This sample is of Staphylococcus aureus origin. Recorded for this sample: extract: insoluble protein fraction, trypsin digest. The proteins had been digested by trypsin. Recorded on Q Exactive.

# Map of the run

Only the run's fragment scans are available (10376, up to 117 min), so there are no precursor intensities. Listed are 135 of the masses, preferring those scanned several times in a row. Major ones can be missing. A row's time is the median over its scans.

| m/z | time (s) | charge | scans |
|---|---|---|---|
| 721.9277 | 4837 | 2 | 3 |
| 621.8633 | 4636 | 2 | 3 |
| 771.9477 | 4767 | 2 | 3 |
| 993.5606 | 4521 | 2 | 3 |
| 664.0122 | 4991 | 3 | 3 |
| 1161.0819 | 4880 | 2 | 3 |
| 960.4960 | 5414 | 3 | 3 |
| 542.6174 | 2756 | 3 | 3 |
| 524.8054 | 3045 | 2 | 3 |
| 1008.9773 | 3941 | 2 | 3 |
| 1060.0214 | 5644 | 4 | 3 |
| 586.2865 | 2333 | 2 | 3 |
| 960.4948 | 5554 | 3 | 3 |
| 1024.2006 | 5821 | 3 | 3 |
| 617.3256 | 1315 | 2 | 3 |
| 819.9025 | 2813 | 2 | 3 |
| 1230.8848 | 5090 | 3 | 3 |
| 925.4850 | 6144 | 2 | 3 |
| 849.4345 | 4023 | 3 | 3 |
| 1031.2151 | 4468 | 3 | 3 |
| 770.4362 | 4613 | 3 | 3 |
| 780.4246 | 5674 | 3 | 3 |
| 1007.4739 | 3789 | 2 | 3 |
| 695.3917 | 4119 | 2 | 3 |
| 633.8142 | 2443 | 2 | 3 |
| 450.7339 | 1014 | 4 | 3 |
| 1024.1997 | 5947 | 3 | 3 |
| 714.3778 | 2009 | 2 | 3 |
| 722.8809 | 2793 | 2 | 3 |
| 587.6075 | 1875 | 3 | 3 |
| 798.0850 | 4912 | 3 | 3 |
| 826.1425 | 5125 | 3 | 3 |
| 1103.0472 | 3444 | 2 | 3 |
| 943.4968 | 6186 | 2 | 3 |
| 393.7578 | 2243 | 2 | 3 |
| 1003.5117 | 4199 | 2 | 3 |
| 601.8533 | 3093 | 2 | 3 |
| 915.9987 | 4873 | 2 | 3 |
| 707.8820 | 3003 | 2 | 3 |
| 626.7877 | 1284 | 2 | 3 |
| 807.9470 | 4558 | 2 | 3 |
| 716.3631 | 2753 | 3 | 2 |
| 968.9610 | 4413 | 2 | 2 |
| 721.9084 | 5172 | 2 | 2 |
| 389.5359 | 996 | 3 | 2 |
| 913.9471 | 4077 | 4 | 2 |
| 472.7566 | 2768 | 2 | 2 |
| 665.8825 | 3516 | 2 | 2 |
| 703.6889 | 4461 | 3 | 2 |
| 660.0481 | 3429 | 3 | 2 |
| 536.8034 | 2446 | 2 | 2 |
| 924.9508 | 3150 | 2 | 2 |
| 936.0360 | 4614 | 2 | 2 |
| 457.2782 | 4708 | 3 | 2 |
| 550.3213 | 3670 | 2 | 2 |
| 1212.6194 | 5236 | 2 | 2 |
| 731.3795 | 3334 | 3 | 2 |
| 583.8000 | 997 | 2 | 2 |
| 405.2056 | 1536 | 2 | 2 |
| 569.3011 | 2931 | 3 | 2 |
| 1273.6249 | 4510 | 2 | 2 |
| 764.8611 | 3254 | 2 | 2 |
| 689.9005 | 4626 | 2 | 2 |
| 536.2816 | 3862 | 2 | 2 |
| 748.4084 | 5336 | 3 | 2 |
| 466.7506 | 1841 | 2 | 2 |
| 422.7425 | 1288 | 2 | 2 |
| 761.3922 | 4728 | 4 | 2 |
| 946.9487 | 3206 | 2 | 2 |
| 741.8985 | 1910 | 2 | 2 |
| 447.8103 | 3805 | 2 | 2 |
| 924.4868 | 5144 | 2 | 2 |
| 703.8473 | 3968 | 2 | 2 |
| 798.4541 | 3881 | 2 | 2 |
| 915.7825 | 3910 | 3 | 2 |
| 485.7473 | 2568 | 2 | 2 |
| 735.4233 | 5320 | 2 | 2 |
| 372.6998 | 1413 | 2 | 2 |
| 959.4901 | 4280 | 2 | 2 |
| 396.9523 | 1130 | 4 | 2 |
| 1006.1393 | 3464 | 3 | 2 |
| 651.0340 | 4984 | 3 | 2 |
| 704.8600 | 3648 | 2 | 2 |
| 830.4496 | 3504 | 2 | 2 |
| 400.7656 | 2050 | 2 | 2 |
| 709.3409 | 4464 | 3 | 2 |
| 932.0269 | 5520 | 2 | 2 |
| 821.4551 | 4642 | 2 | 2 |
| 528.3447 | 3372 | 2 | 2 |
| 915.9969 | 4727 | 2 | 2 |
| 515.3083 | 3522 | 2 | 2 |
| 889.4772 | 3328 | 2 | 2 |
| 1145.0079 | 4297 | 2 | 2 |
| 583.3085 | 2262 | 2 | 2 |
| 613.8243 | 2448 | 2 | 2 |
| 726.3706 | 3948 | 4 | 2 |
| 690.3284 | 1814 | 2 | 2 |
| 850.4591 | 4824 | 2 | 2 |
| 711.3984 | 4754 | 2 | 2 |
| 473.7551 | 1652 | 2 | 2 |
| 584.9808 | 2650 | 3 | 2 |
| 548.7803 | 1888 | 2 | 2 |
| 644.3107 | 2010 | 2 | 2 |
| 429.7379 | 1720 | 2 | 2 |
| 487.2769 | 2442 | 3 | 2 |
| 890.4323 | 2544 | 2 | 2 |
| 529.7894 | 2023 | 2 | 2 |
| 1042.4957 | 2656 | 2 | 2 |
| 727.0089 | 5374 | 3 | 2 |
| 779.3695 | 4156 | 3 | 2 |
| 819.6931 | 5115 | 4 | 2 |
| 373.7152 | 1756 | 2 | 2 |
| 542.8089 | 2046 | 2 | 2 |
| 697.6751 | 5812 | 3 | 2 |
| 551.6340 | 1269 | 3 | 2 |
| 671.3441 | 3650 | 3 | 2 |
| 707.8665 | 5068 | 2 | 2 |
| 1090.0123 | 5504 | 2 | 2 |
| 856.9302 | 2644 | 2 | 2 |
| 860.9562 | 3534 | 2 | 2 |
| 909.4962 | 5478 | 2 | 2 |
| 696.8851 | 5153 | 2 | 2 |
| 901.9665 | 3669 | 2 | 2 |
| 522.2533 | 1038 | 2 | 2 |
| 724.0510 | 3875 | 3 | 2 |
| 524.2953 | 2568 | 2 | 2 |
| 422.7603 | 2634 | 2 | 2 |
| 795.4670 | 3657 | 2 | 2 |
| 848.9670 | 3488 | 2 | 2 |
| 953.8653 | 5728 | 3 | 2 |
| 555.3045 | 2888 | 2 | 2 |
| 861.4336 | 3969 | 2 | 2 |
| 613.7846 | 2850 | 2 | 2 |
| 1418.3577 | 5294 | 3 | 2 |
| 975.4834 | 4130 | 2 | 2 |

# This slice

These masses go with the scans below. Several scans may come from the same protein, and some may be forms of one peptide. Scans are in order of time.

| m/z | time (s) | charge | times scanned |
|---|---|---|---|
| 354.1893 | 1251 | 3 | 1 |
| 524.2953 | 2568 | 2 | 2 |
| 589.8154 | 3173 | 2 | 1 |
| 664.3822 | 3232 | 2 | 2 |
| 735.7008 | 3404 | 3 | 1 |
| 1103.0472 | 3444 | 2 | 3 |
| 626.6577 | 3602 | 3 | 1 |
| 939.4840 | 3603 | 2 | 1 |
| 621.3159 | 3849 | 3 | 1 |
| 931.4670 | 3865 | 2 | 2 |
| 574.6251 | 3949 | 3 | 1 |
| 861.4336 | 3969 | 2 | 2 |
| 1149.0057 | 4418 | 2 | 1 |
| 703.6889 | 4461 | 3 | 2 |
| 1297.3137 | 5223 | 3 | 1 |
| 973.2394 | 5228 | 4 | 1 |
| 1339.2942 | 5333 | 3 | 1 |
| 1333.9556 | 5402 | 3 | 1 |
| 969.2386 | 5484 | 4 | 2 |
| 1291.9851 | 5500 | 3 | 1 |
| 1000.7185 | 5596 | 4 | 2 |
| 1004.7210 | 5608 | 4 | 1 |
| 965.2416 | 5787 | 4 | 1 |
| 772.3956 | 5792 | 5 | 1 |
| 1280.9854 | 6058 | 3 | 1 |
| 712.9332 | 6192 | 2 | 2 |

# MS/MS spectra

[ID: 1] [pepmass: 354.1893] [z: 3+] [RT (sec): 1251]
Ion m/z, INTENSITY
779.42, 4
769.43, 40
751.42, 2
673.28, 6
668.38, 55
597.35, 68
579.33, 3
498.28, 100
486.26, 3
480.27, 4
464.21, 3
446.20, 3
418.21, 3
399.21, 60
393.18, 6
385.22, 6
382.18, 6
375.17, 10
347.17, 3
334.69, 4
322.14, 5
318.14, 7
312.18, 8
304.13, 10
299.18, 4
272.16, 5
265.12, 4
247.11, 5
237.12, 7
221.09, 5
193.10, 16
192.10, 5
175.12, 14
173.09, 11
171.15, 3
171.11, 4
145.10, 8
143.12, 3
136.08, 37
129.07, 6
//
Ranked matches:
1. AGYTAVVSHR [confident]
Protein: Enolase (eno, O69174)
Fragment annotation:
498.28	y4
597.35	y5
399.21	y3
668.38	y6
769.43	y7
136.08	imm(Y)
193.10	int GY-CO
175.12	y1
173.09	int TA
304.13	int GYT-H2O
375.17	b4-H2O
145.10	int TA-CO
312.18	y2
237.12	int YT-CO
393.18	b4
385.22	y7²⁺
382.18	y3-NH3
129.07	b2
247.11	int YT-H2O
322.14	int GYT
272.16	int TAV
221.09	int GY
299.18	y5²⁺
171.11	int AV
334.69	y6²⁺
265.12	int YT
480.27	y4-H2O
446.20	b5-H2O
143.12	int AV-CO
464.21	b5
486.26	y9-H2O²⁺
579.33	y5-H2O
751.42	y7-H2O

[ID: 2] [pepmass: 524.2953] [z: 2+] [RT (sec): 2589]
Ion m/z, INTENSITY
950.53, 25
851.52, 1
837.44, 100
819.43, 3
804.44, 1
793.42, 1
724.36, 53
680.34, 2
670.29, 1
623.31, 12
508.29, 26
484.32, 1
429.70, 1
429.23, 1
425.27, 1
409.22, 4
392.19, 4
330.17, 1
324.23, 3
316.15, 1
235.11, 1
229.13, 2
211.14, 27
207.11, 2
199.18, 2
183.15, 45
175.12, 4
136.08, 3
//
Ranked matches:
1. PIITDVYAR [confident]
Protein: Enolase (eno, O69174)
Fragment annotation:
837.44	y7
724.36	y6
183.15	a2
211.14	b2
508.29	y4
950.53	y8
623.31	y5
392.19	y3-NH3
175.12	y1
409.22	y3
136.08	imm(Y)
819.43	y7-H2O
324.23	b3
207.11	int YA-CO
229.13	y2-NH3
330.17	int ITD
235.11	int YA
429.23	int ITDV
316.15	int TDV
425.27	b4

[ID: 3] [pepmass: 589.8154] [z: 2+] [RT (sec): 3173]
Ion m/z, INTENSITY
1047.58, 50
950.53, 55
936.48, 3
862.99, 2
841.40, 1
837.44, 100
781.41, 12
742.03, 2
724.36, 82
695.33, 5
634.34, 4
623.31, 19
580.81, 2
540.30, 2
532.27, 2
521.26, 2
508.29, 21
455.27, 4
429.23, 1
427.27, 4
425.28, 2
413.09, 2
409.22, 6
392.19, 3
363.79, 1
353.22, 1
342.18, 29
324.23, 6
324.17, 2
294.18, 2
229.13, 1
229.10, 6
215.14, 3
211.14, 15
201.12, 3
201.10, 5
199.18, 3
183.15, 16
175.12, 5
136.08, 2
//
Relative to scan 2, the neutral mass is about 131.04 Da heavier. Shared peaks include that scan's y1, y3, y4, y5, y6, y7 and y8. Shifted by that mass: that scan's b2 to 342.18 (b3 here), b3 to 455.27 (b4 here).
Ranked matches:
1. MPIITDVYAR [confident]
Protein: Enolase (eno, O69174)
Fragment annotation:
837.44	y7
724.36	y6
950.53	y8
1047.58	y9
342.18	b3
508.29	y4
623.31	y5
183.15	int PI-CO
211.14	int PI
229.10	b2
324.23	int PII
409.22	y3
201.10	a2
175.12	y1
455.27	b4
427.27	a4
215.14	int IT
392.19	y3-NH3
324.17	b3-H2O
425.28	int PIIT
136.08	imm(Y)
540.30	int PIITD
580.81	p-H2O²⁺
229.13	y2-NH3
429.23	int ITDV

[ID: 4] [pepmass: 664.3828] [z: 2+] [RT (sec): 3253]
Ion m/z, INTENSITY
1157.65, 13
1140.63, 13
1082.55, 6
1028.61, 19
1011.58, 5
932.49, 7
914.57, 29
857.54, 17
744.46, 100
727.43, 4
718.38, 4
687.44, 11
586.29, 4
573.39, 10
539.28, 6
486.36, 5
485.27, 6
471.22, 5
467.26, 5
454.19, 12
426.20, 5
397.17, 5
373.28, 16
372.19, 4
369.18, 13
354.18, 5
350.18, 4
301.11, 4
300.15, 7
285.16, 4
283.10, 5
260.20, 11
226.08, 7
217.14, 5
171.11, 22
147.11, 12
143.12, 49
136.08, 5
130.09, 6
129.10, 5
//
Ranked matches:
1. GIENGIGNSILIK [confident]
Protein: Enolase (eno, O69174)
Fragment annotation:
744.46	y7
143.12	a2
914.57	y9
171.11	b2
1028.61	y10
857.54	y8
373.28	y3
1140.63	y11-NH3
1157.65	y11
147.11	y1
454.19	b5-NH3
687.44	y6
260.20	y2
573.39	y5
300.15	b3
130.09	y1-NH3
1011.58	y10-NH3
283.10	int ENG-H2O
486.36	y4
129.10	y1-H2O
471.22	b5
397.17	b4-NH3
727.43	y7-NH3
285.16	int NGI
301.11	int ENG
372.19	int IGNS

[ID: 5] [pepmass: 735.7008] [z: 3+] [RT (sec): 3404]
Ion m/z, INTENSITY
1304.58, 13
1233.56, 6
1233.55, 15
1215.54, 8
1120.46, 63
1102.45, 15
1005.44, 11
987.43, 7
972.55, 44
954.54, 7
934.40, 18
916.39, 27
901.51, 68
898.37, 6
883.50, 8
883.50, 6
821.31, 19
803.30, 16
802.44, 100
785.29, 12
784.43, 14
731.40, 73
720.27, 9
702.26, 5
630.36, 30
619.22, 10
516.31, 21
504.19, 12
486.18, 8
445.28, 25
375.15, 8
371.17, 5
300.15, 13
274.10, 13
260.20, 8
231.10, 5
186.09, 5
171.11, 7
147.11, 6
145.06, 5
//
Ranked matches:
1. SGETEDTTIADIAVATNAGQIK [confident]
Protein: Enolase (eno, O69174)
Fragment annotation:
802.44	y8
731.40	y7
901.51	y9
1120.46	b11
972.55	y10
630.36	y6
916.39	b9-H2O
445.28	y4
516.31	y5
821.31	b8
934.40	b9
803.30	b8-H2O
1233.55	b12
1102.45	b11-H2O
784.43	y8-H2O
1304.58	b13
300.15	int IAD
274.10	b3
504.19	b5
1005.44	b10
619.22	b6
720.27	b7
486.18	b5-H2O
1215.54	b12-H2O
260.20	y2
375.15	b4
954.54	y10-H2O
987.43	b10-H2O
171.11	int AV
147.11	y1
883.50	y9-H2O
145.06	b2
702.26	b7-H2O
371.17	int NAGQ
186.09	int NA
231.10	int ET

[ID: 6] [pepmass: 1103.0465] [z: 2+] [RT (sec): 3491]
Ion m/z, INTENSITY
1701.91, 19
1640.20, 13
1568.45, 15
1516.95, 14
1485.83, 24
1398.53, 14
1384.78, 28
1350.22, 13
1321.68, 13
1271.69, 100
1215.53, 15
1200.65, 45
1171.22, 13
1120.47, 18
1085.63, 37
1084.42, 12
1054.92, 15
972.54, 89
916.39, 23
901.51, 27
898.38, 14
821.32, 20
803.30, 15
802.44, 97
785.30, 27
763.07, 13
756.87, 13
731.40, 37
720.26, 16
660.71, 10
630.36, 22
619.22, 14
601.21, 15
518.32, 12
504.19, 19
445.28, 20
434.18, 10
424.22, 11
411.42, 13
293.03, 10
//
Same neutral mass as scan 5, in a different charge state. The peaks in common include that scan's b8, b11, y4, y6, y7, y8, y9 and y10.
Ranked matches:
1. SGETEDTTIADIAVATNAGQIK [confident]
Protein: Enolase (eno, O69174)
Fragment annotation:
1271.69	y13
802.44	y8
972.54	y10
1200.65	y12
1085.63	y11
731.40	y7
1384.78	y14
901.51	y9
1485.83	y15
916.39	b9-H2O
630.36	y6
445.28	y4
821.32	b8
504.19	b5
1701.91	y17
1120.47	b11
720.26	b7
1215.53	b12-H2O
803.30	b8-H2O
601.21	b6-H2O
619.22	b6

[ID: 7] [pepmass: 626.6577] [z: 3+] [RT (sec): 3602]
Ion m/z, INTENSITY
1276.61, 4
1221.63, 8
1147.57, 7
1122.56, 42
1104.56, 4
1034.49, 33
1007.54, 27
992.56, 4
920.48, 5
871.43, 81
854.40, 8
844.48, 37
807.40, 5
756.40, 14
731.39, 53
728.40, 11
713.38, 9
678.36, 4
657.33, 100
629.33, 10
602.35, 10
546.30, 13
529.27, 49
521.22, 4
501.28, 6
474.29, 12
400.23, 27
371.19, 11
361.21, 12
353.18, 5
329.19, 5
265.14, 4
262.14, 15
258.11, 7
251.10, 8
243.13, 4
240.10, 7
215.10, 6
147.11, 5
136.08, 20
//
Ranked matches:
1. RTAAEQVDYLEQLVDK [confident]
Protein: Enolase (eno, O69174)
Fragment annotation:
657.33	b6
871.43	b8
731.39	y6
529.27	b5
1122.56	y9
844.48	y7
1034.49	b9
400.23	b4
1007.54	y8
136.08	imm(Y)
262.14	y2
756.40	b7
474.29	y4
361.21	y3
728.40	a7
371.19	int LEQ
629.33	a6
602.35	y5
713.38	y6-H2O
854.40	b8-NH3
1221.63	y10
258.11	int EQ
240.10	int EQ-H2O
1147.57	b10
215.10	int VD
501.28	a5
329.19	b3
147.11	y1
353.18	int LEQ-H2O
1276.61	b11
243.13	int LE
1104.56	y9-H2O
265.14	b5²⁺
521.22	int DYLE

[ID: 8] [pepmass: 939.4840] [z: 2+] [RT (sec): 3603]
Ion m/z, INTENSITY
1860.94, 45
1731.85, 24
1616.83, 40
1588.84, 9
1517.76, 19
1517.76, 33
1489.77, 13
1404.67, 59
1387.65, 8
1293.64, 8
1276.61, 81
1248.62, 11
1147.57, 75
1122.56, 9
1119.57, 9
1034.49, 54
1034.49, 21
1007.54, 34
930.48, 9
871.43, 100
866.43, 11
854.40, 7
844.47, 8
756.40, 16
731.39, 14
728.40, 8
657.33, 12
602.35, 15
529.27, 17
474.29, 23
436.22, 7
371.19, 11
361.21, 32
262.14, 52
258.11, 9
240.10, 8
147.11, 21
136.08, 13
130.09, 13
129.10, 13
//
The same neutral mass as scan 7, at another charge and at about the same time. Shared peaks include that scan's y2, y3, y4, y5, y6, y7, y8 and y9.
Ranked matches:
1. RTAAEQVDYLEQLVDK [confident]
Protein: Enolase (eno, O69174)
Fragment annotation:
871.43	b8
1276.61	b11
1147.57	b10
1404.67	b12
1034.49	b9
262.14	y2
1616.83	b14
1007.54	y8
361.21	y3
1731.85	b15
474.29	y4
147.11	y1
1517.76	b13
529.27	b5
756.40	b7
602.35	y5
731.39	y6
130.09	y1-NH3
1489.77	a13
136.08	imm(Y)
129.10	y1-H2O
657.33	b6
371.19	int LEQ
866.43	b15²⁺
1248.62	a11
930.48	p-H2O²⁺
258.11	int EQ
1588.84	a14
1122.56	y9
844.47	y7
1387.65	b12-NH3
728.40	a7
240.10	int EQ-H2O
436.22	b8²⁺
854.40	b8-NH3

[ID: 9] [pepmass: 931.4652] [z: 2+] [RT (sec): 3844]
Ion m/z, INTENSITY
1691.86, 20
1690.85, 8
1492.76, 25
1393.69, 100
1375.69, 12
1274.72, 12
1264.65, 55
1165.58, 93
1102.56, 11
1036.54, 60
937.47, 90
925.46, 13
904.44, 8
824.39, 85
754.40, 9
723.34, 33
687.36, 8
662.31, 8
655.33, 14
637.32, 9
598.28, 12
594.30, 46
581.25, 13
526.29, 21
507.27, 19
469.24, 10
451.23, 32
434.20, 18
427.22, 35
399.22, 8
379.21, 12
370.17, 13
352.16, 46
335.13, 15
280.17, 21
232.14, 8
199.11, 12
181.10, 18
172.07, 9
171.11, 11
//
Ranked matches:
1. GNPTVEVEVLTESGAFGR [confident]
Protein: Enolase (eno, O69174)
Fragment annotation:
1393.69	y13
1165.58	y11
937.47	y9
824.39	y8
1036.54	y10
1264.65	y12
594.30	y6
352.16	b4-H2O
427.22	int PTVE
723.34	y7
451.23	b5-H2O
1492.76	y14
526.29	int PTVEV
507.27	y5
181.10	int PT-H2O
655.33	int PTVEVE
925.46	b9
581.25	b6-NH3
370.17	b4
1375.69	y13-H2O
199.11	int PT
379.21	y3
598.28	b6
171.11	int PT-CO
469.24	b5
172.07	b2
232.14	y2
1690.85	y16

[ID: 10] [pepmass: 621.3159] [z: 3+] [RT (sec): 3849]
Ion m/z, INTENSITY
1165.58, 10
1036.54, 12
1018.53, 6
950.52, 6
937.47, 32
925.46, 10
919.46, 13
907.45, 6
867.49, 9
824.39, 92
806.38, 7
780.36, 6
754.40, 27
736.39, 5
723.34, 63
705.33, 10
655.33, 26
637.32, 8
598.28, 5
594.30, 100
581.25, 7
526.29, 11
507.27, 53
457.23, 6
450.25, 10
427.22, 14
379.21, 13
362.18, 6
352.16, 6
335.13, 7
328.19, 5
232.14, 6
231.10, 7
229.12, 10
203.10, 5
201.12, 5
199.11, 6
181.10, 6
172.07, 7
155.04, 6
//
The same neutral mass as scan 9, at another charge and at about the same time. Shared peaks include scan 9's y3, y5, y6, y7, y8, y9, y10 and y11.
Ranked matches:
1. GNPTVEVEVLTESGAFGR [confident]
Protein: Enolase (eno, O69174)
Fragment annotation:
594.30	y6
824.39	y8
723.34	y7
507.27	y5
937.47	y9
655.33	int PTVEVE
427.22	int PTVE
919.46	y9-H2O
379.21	y3
1036.54	y10
526.29	int PTVEV
450.25	y4
705.33	y7-H2O
1165.58	y11
229.12	int VE
925.46	b9
806.38	y8-H2O
172.07	b2
231.10	int TE
581.25	b6-NH3
907.45	b9-H2O
352.16	b4-H2O
232.14	y2
362.18	y3-NH3
199.11	int PT
457.23	int VEVE
1018.53	y10-H2O
155.04	b2-NH3
181.10	int PT-H2O
201.12	int TV
328.19	int VEV
598.28	b6
203.10	int TE-CO

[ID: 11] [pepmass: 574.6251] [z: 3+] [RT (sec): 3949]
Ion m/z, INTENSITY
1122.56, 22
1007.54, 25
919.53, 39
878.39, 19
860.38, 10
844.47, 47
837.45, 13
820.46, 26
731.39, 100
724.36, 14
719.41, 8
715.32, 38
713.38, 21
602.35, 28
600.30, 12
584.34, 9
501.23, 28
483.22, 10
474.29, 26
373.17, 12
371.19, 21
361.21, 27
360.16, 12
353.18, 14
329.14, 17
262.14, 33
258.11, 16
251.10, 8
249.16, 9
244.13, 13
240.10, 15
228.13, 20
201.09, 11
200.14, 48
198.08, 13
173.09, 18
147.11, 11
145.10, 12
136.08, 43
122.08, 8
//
Compared with scan 7, the neutral mass is about 156.10 Da lighter. Recurring here: scan 7's y2, y3, y4, y5, y6, y7, y8 and y9. Moved by the same mass: scan 7's b3 to 173.09 (b2 here), b4 to 244.13 (b3 here), b5 to 373.17 (b4 here), b6 to 501.23 (b5 here), b7 to 600.30 (b6 here).
Ranked matches:
1. TAAEQVDYLEQLVDK [confident]
Protein: Enolase (eno, O69174)
Fragment annotation:
731.39	y6
200.14	int QV-CO
844.47	y7
136.08	imm(Y)
715.32	b7
262.14	y2
602.35	y5
501.23	b5
361.21	y3
474.29	y4
1007.54	y8
1122.56	y9
713.38	y6-H2O
371.19	int LEQ
228.13	int QV
878.39	b8
173.09	b2
329.14	int AEQ
258.11	int EQ
240.10	int EQ-H2O
353.18	int LEQ-H2O
244.13	b3
600.30	b6
373.17	b4
145.10	a2
201.09	int AE
147.11	y1
483.22	b5-H2O
860.38	b8-H2O
584.34	y5-H2O

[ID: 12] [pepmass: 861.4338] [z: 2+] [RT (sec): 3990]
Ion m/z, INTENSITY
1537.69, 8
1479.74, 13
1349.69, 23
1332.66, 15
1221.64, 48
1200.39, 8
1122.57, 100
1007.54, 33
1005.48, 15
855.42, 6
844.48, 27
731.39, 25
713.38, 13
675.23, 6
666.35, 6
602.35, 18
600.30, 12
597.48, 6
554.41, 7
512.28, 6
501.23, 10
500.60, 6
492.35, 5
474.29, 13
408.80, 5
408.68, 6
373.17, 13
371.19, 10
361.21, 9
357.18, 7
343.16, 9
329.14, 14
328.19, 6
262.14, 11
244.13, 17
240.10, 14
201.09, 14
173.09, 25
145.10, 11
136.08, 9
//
The same neutral mass as scan 11, at another charge. Recurring here: that scan's y2, y3, y4, y5, y6, y7, y8 and y9.
Ranked matches:
1. TAAEQVDYLEQLVDK [confident]
Protein: Enolase (eno, O69174)
Fragment annotation:
1122.57	y9
1221.64	y10
1007.54	y8
844.48	y7
173.09	b2
731.39	y6
1349.69	y11
602.35	y5
244.13	b3
1332.66	y11-NH3
329.14	int AEQ
201.09	int AE
713.38	y6-H2O
373.17	b4
474.29	y4
600.30	b6
145.10	a2
262.14	y2
501.23	b5
371.19	int LEQ
343.16	int QVD
136.08	imm(Y)
361.21	y3
357.18	int EQV
666.35	y11-H2O²⁺
328.19	int LVD

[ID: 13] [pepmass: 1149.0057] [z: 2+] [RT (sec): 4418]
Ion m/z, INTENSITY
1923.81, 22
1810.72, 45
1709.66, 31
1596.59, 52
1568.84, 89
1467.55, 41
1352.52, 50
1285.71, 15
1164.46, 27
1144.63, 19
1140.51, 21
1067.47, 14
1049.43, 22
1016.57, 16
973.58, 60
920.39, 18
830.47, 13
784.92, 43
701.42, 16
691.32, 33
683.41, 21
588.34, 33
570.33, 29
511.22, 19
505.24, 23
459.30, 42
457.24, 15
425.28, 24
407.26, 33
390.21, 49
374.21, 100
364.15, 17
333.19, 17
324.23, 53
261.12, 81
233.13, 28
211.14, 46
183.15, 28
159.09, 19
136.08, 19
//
Ranked matches:
1. YPIITIEDGMDENDWDGWK [confident]
Protein: Enolase (eno, O69174)
Fragment annotation:
374.21	b3
261.12	b2
324.23	int PII
1596.59	y13
1352.52	y11
390.21	y3
211.14	int PI
1810.72	y15
1467.55	y12
691.32	y5
588.34	b5
1709.66	y14
570.33	b5-H2O
183.15	int PI-CO
233.13	a2
1164.46	y9
425.28	int PIIT
505.24	y4
1049.43	y8
1923.81	y16
683.41	b6-H2O
136.08	imm(Y)
159.09	imm(W)
920.39	y7
333.19	y2
701.42	b6
1067.47	y18²⁺
830.47	b7

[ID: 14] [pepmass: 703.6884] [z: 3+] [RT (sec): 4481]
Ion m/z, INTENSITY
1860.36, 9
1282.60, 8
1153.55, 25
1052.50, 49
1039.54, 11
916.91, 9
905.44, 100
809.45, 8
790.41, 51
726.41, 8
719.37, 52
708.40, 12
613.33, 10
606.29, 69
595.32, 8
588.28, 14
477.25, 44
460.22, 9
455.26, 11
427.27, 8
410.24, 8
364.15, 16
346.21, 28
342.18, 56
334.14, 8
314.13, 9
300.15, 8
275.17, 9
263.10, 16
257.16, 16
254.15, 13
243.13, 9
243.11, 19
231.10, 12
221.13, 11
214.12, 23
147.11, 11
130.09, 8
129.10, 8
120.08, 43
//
Ranked matches:
1. VNQIGTLTETFDAIEMAQK [confident]
Protein: Enolase (eno, O69174)
Fragment annotation:
905.44	y8
606.29	y5
342.18	b3
719.37	y6
790.41	y7
1052.50	y9
477.25	y4
120.08	imm(F)
346.21	y3
1153.55	y10
214.12	b2
243.11	int NQ
263.10	int FD
257.16	y2-H2O
364.15	int TFD
588.28	y5-H2O
708.40	b7-H2O
231.10	int TE
147.11	y1
1039.54	b10-H2O
455.26	b4
613.33	b6
243.13	int IE
275.17	y2
460.22	y4-NH3
334.14	int FDA
1282.60	y11
595.32	b6-H2O
129.10	y1-H2O
726.41	b7
809.45	b8-H2O
130.09	y1-NH3
300.15	int DAI
427.27	a4

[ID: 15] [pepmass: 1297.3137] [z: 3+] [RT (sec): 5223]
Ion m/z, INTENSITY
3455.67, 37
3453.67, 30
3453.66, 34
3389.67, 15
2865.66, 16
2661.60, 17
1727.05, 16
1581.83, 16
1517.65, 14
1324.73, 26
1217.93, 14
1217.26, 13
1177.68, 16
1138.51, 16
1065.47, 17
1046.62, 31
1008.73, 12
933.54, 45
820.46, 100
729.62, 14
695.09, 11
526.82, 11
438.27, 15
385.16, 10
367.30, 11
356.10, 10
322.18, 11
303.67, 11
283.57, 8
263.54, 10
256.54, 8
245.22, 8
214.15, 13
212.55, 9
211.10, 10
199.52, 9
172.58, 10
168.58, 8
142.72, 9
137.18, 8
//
Ranked matches:
1. QLPVPM[+15.9949]M[+15.9949]NIVNGGSHSDAPIAFQEFMILPVGATTFK [tentative]
Protein: Enolase (eno, O69174), if the peptide is right
Fragment annotation:
820.46	y8
933.54	y9
1046.62	y10
1324.73	y12
1581.83	y14
1177.68	y11
438.27	b4
214.15	a2
322.18	b3-NH3

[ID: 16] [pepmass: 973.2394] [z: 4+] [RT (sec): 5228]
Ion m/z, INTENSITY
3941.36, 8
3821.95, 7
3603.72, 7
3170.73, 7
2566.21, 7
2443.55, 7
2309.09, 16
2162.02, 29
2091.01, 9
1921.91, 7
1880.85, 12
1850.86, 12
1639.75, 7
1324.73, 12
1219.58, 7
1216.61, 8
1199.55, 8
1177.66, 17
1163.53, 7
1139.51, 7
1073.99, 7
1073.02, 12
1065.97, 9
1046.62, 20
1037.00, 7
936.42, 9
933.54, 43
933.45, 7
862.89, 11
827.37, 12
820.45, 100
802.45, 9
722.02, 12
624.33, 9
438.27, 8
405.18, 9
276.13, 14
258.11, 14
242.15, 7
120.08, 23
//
Ranked matches:
1. QLPVPM[+15.9949]M[+15.9949]NIVNGGSHSDAPIAFQEFMILPVGATTFK [fairly confident]
Protein: Enolase (eno, O69174)
Fragment annotation:
820.45	y8
933.54	y9
2162.02	b21
120.08	imm(F)
1046.62	y10
1177.66	y11
2309.09	b22
258.11	int QE
276.13	int FQ
1324.73	y12
1880.85	b18
405.18	int FQE
2091.01	b20
624.33	y6
802.45	y8-H2O
438.27	b4
1037.00	b20-H2O²⁺
242.15	b2
2566.21	b24

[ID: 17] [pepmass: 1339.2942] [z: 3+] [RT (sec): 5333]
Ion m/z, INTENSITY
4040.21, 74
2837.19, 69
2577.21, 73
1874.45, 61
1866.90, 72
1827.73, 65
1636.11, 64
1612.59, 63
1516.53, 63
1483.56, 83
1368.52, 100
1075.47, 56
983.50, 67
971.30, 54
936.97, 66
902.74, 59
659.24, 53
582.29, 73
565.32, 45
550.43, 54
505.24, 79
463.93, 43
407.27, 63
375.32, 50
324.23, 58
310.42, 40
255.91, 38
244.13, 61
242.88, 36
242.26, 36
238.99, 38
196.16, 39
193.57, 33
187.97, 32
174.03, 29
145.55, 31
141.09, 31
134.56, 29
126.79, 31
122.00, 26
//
Ranked matches:
1. TAAEQVDYLEQLVDKYPIITIEDGM[+15.9949]DENDWDGWK [tentative]
Protein: Enolase (eno, O69174), if the peptide is right
Fragment annotation:
1368.52	y11
1483.56	y12
505.24	y4
582.29	b6-H2O
1866.90	b16
1612.59	y13
244.13	b3
324.23	int PII
1075.47	y18²⁺

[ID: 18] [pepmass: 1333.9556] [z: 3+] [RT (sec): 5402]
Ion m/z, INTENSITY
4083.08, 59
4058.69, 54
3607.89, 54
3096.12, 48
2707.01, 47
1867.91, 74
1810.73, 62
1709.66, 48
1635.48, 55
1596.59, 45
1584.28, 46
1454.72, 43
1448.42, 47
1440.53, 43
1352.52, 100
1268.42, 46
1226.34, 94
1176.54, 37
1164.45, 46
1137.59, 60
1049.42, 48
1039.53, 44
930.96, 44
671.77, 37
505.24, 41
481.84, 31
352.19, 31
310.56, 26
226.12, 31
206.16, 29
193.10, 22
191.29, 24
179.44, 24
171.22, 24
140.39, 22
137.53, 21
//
Relative to scan 13, the neutral mass is about 1702.85 Da heavier. The peaks in common include scan 13's y4, y8, y9, y11, y13, y14 and y15.
Ranked matches:
1. TAAEQVDYLEQLVDKYPIITIEDGMDENDWDGWK [tentative]
Protein: Enolase (eno, O69174), if the peptide is right
Fragment annotation:
1352.52	y11
1810.73	y15
1137.59	b20-NH3²⁺
1709.66	y14
1049.42	y8
1164.45	y9
1596.59	y13
505.24	y4
226.12	b3-H2O

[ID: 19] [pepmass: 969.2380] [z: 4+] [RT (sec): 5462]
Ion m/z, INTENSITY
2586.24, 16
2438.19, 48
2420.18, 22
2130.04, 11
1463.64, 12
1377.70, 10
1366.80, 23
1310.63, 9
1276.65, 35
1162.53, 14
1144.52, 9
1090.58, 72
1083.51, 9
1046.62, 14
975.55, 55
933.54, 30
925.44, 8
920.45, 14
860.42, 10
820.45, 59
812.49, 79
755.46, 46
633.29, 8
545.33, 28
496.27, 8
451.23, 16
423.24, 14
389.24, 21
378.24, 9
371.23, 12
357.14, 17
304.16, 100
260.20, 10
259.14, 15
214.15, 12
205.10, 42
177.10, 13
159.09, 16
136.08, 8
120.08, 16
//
Ranked matches:
1. QLPVPMMNIVNGGSHSDAPIAFQEFM[+15.9949]ILPVGATTFK [tentative]
2. QLPVPMM[+15.9949]NIVNGGSHSDAPIAFQEFMILPVGATTFK [doubtful]
3. QLPVPM[+15.9949]MNIVNGGSHSDAPIAFQEFMILPVGATTFK [doubtful]
Same sequence; the site is what is uncertain.
Protein: Enolase (eno, O69174), if the peptide is right
Fragment annotation, assuming the first:
820.45	y8
1276.65	b12-H2O
933.54	y9
120.08	imm(F)
1046.62	y10
214.15	a2
2130.04	b21
1310.63	y25-NH3²⁺
496.27	y4

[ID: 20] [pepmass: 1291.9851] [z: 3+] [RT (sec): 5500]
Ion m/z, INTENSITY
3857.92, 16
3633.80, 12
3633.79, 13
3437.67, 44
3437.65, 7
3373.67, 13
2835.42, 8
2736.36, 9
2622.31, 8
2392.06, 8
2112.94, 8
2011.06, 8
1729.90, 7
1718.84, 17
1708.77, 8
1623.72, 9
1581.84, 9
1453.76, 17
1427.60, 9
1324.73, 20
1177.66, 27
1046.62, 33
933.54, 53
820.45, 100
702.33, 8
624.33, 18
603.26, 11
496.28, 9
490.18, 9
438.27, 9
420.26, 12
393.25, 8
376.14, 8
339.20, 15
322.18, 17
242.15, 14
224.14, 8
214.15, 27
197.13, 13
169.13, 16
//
Compared with scan 16, this peptide measures about 16.00 Da lighter. Shared peaks include that scan's b2, b4, y6, y8, y9, y10, y11 and y12.
Ranked matches:
1. QLPVPMM[+15.9949]NIVNGGSHSDAPIAFQEFMILPVGATTFK [tentative]
2. QLPVPM[+15.9949]MNIVNGGSHSDAPIAFQEFMILPVGATTFK [doubtful]
Same sequence; the site is what is uncertain.
Protein: Enolase (eno, O69174)
Fragment annotation, assuming the first:
820.45	y8
933.54	y9
1046.62	y10
214.15	a2
1177.66	y11
1324.73	y12
624.33	y6
1453.76	y13
1718.84	y32²⁺
322.18	b3-NH3
169.13	int PV-CO
339.20	b3
242.15	b2
197.13	int PV
420.26	b4-H2O
603.26	int PMM[+15.9949]NI
438.27	b4
1581.84	y14
490.18	int PMM[+15.9949]N
496.28	y4
224.14	b2-H2O
376.14	int PMM[+15.9949]
702.33	int PMM[+15.9949]NIV

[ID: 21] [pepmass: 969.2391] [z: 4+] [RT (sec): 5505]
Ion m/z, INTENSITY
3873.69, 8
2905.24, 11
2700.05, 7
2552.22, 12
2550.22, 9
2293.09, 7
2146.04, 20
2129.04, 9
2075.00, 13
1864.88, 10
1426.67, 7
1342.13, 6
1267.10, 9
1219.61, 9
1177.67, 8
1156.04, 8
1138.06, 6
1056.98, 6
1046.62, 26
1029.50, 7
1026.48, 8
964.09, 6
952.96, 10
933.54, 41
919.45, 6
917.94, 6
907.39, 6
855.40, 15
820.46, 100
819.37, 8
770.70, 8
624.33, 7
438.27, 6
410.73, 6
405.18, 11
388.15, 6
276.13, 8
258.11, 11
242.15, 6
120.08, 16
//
Ranked matches:
1. QLPVPMM[+15.9949]NIVNGGSHSDAPIAFQEFMILPVGATTFK [tentative]
2. QLPVPM[+15.9949]MNIVNGGSHSDAPIAFQEFMILPVGATTFK [tentative]
Same sequence; the site is what is uncertain.
Protein: Enolase (eno, O69174)
Fragment annotation, assuming the first:
820.46	y8
933.54	y9
1046.62	y10
2146.04	b21
120.08	imm(F)
2075.00	b20
258.11	int QE
405.18	int FQE
1864.88	b18
1267.10	b24-NH3²⁺
2129.04	b21-NH3
2550.22	b24
276.13	int FQ
1177.67	y11
624.33	y6
1029.50	b20-NH3²⁺
2293.09	b22
410.73	y8²⁺
242.15	b2
1138.06	b22-H2O²⁺
438.27	b4

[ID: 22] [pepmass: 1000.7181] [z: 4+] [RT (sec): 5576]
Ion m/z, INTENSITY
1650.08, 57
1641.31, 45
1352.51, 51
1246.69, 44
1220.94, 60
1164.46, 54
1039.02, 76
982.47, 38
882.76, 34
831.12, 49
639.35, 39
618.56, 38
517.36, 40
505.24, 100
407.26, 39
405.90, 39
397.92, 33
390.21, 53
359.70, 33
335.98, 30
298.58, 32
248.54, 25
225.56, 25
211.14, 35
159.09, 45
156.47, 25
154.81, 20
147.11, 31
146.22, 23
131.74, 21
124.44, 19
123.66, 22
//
Against scan 13, this peptide measures about 1702.85 Da heavier. Recurring here: scan 13's y3, y4, y9 and y11.
Ranked matches:
1. TAAEQVDYLEQLVDKYPIITIEDGMDENDWDGWK [tentative]
Protein: Enolase (eno, O69174), if the peptide is right
Fragment annotation:
505.24	y4
1039.02	b18²⁺
1164.46	y9
390.21	y3
1352.51	y11
159.09	imm(W)
982.47	b17²⁺
147.11	y1

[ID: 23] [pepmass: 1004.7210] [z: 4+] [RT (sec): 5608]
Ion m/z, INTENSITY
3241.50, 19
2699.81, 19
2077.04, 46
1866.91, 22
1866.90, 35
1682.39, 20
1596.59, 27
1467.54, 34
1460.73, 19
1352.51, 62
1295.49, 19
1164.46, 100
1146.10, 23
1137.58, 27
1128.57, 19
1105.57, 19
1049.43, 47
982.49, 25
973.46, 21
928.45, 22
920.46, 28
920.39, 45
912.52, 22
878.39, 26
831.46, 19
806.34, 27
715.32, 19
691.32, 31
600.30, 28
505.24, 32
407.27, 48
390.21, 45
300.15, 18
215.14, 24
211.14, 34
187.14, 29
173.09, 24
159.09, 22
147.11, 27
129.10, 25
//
Relative to scan 13, this peptide measures about 1718.86 Da heavier. Shared peaks include scan 13's y3, y4, y5, y7, y8 and y9.
Ranked matches:
1. TAAEQVDYLEQLVDKYPIITIEDGM[+15.9949]DENDWDGWK [tentative]
2. TAAEQVDYLEQLVDKYP[+15.9949]IITIEDGMDENDWDGWK [tentative]
Same sequence; the site is what is uncertain.
Protein: Enolase (eno, O69174)
Fragment annotation, assuming the first:
1164.46	y9
1049.43	y8
2077.04	b18
390.21	y3
920.39	y7
211.14	int PI
505.24	y4
691.32	y5
187.14	int IT-CO
600.30	b6
1137.58	b20-NH3²⁺
806.34	y6
147.11	y1
878.39	b8
982.49	b17²⁺
129.10	y1-H2O
215.14	int IT
173.09	b2
1146.10	b20²⁺
159.09	imm(W)
1866.91	b16
973.46	b9-H2O
715.32	b7
1460.73	b13

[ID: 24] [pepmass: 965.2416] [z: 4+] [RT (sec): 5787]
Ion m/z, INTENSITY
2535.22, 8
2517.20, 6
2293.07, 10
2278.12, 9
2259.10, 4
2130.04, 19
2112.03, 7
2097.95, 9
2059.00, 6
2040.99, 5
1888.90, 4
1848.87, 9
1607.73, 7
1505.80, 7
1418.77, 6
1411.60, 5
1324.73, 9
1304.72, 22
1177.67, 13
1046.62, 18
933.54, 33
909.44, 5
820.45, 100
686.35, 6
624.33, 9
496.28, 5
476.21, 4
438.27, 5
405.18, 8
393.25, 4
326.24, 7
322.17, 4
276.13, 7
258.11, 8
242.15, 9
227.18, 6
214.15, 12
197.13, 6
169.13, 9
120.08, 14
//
Relative to scan 16, this peptide measures about 31.99 Da lighter. The peaks in common include that scan's b2, b4, y6, y8, y9, y10, y11 and y12. Shifted by that mass: that scan's b18 to 1848.87, b20 to 2059.00, b21 to 2130.04.
Ranked matches:
1. QLPVPMMNIVNGGSHSDAPIAFQEFMILPVGATTFK [fairly confident]
Protein: Enolase (eno, O69174)
Fragment annotation:
820.45	y8
933.54	y9
2130.04	b21
1046.62	y10
120.08	imm(F)
1177.67	y11
214.15	a2
169.13	int PV-CO
1848.87	b18
1324.73	y12
624.33	y6
242.15	b2
405.18	int FQE
258.11	int QE
276.13	int FQ
2112.03	b21-H2O
227.18	int IL
2517.20	b24-NH3
686.35	int PIAFQE
197.13	int PV
2059.00	b20
2040.99	b20-H2O
438.27	b4
496.28	y4
2259.10	b22-H2O
476.21	int AFQE
322.17	b3-NH3

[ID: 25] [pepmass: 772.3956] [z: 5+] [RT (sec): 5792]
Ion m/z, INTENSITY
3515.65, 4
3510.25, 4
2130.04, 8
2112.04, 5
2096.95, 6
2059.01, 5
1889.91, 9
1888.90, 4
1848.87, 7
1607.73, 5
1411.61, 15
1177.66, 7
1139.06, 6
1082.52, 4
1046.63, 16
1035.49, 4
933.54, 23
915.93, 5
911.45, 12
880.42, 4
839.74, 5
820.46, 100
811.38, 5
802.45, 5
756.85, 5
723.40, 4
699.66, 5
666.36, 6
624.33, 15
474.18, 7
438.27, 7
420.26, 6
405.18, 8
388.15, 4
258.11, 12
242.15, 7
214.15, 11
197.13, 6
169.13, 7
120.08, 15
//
Same neutral mass as scan 24, at another charge and at about the same time. Recurring here: scan 24's b18, b20, b21, y6, y8, y9, y10 and y11.
Ranked matches:
1. QLPVPMMNIVNGGSHSDAPIAFQEFMILPVGATTFK [fairly confident]
Protein: Enolase (eno, O69174)
Fragment annotation:
820.46	y8
933.54	y9
1046.63	y10
120.08	imm(F)
624.33	y6
258.11	int QE
911.45	b8
214.15	a2
2130.04	b21
405.18	int FQE
474.18	int PMMN
1848.87	b18
242.15	b2
1177.66	y11
438.27	b4
169.13	int PV-CO
666.36	b6
420.26	b4-H2O
197.13	int PV
1139.06	b22²⁺
915.93	b18-H2O²⁺
2112.04	b21-H2O
802.45	y8-H2O
2059.01	b20
723.40	y7
880.42	b17-H2O²⁺

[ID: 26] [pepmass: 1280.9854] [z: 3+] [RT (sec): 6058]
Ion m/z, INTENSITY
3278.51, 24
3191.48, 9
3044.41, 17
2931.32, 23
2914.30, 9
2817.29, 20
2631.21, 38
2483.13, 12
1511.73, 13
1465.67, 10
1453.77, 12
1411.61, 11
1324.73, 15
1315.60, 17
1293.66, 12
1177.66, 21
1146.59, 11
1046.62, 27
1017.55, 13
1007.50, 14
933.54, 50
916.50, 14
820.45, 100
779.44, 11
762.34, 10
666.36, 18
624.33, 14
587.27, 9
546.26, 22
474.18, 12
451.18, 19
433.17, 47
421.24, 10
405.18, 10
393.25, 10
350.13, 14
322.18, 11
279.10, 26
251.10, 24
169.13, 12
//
Relative to scan 24, the neutral mass is about 17.00 Da lighter. Recurring here: that scan's y6, y8, y9, y10, y11 and y12.
Ranked matches:
1. [-17.0265]-QLPVPMMNIVNGGSHSDAPIAFQEFMILPVGATTFK [fairly confident]
Protein: Enolase (eno, O69174)
Fragment annotation:
820.45	y8
933.54	y9
1046.62	y10
1177.66	y11
1324.73	y12
624.33	y6
1007.50	b9
474.18	int PMMN
1453.77	y13
322.18	b3
405.18	int FQE
393.25	a4
421.24	b4
587.27	int PMMNI
Likely co-fragmented peptide: DYATISFLNWFLDEQVEEESMFETHINYLTR, 3+, precursor 1280.93. Ions: b2 279.10, b3 350.13, b4 451.18, y5 666.36, y6 779.44, y7 916.50, y8 1017.55, y9 1146.59, y10 1293.66, y12 1511.73, y20 2483.13

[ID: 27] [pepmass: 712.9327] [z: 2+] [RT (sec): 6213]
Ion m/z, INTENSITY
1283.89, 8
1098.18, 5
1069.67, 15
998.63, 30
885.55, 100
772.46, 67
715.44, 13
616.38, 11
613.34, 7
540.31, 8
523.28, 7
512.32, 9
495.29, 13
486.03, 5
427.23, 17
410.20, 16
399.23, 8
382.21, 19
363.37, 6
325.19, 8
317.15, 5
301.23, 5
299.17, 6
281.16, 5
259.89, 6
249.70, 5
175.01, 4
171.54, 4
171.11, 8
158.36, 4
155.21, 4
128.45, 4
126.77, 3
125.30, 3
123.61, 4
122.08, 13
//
Ranked matches:
1. LGANAILGVSIAVAR [confident]
Protein: Enolase (eno, O69174)
Fragment annotation:
885.55	y9
772.46	y8
998.63	y10
427.23	b5
410.20	b5-NH3
1069.67	y11
715.44	y7
616.38	y6
512.32	y5-NH3
171.11	b2
540.31	b6
399.23	y4-NH3
523.28	b6-NH3
299.17	int NAI

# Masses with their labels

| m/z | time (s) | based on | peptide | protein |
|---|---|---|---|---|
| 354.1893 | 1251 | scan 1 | AGYTAVVSHR | eno |
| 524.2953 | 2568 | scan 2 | PIITDVYAR | eno |
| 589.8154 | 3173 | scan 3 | MPIITDVYAR | eno |
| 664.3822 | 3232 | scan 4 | GIENGIGNSILIK | eno |
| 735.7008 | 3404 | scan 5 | SGETEDTTIADIAVATNAGQIK | eno |
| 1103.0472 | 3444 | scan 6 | SGETEDTTIADIAVATNAGQIK | eno |
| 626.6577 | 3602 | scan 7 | RTAAEQVDYLEQLVDK | eno |
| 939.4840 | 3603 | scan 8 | RTAAEQVDYLEQLVDK | eno |
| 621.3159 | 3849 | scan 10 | GNPTVEVEVLTESGAFGR | eno |
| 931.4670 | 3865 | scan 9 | GNPTVEVEVLTESGAFGR | eno |
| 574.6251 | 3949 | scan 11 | TAAEQVDYLEQLVDK | eno |
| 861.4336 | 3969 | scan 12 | TAAEQVDYLEQLVDK | eno |
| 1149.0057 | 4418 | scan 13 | YPIITIEDGMDENDWDGWK | eno |
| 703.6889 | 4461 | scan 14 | VNQIGTLTETFDAIEMAQK | eno |
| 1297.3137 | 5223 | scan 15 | QLPVPM[+15.9949]M[+15.9949]NIVNGGSHSDAPIAFQEFMILPVGATTFK (uncertain) | eno, if the peptide is right |
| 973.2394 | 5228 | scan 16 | QLPVPM[+15.9949]M[+15.9949]NIVNGGSHSDAPIAFQEFMILPVGATTFK | eno |
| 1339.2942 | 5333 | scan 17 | TAAEQVDYLEQLVDKYPIITIEDGM[+15.9949]DENDWDGWK (uncertain) | eno, if the peptide is right |
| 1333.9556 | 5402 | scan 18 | TAAEQVDYLEQLVDKYPIITIEDGMDENDWDGWK (uncertain) | eno, if the peptide is right |
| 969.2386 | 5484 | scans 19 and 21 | QLPVPMM[+15.9949]NIVNGGSHSDAPIAFQEFMILPVGATTFK (site uncertain) | eno |
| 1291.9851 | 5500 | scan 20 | QLPVPMM[+15.9949]NIVNGGSHSDAPIAFQEFMILPVGATTFK (site uncertain) | eno |
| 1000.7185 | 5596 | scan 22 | TAAEQVDYLEQLVDKYPIITIEDGMDENDWDGWK (uncertain) | eno, if the peptide is right |
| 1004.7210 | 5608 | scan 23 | TAAEQVDYLEQLVDKYPIITIEDGM[+15.9949]DENDWDGWK (site uncertain) | eno |
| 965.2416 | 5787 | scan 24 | QLPVPMMNIVNGGSHSDAPIAFQEFMILPVGATTFK | eno |
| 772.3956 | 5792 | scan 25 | QLPVPMMNIVNGGSHSDAPIAFQEFMILPVGATTFK | eno |
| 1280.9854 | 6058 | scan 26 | [-17.0265]-QLPVPMMNIVNGGSHSDAPIAFQEFMILPVGATTFK | eno |
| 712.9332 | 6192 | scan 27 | LGANAILGVSIAVAR | eno |

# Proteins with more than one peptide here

- Scans 1, 2, 3, 4, 5, 6, 7, 8, 9, 10, 11, 12, 13, 14, 16, 20, 21, 23, 24, 25, 26 and 27: 13 peptides of Enolase (eno, O69174). These scans cover residues 1-10, 17-34, 108-122, 143-178, 269-303 and 331-394 of its 434 residues. Scans 15, 17, 18, 19 and 22 may belong here too.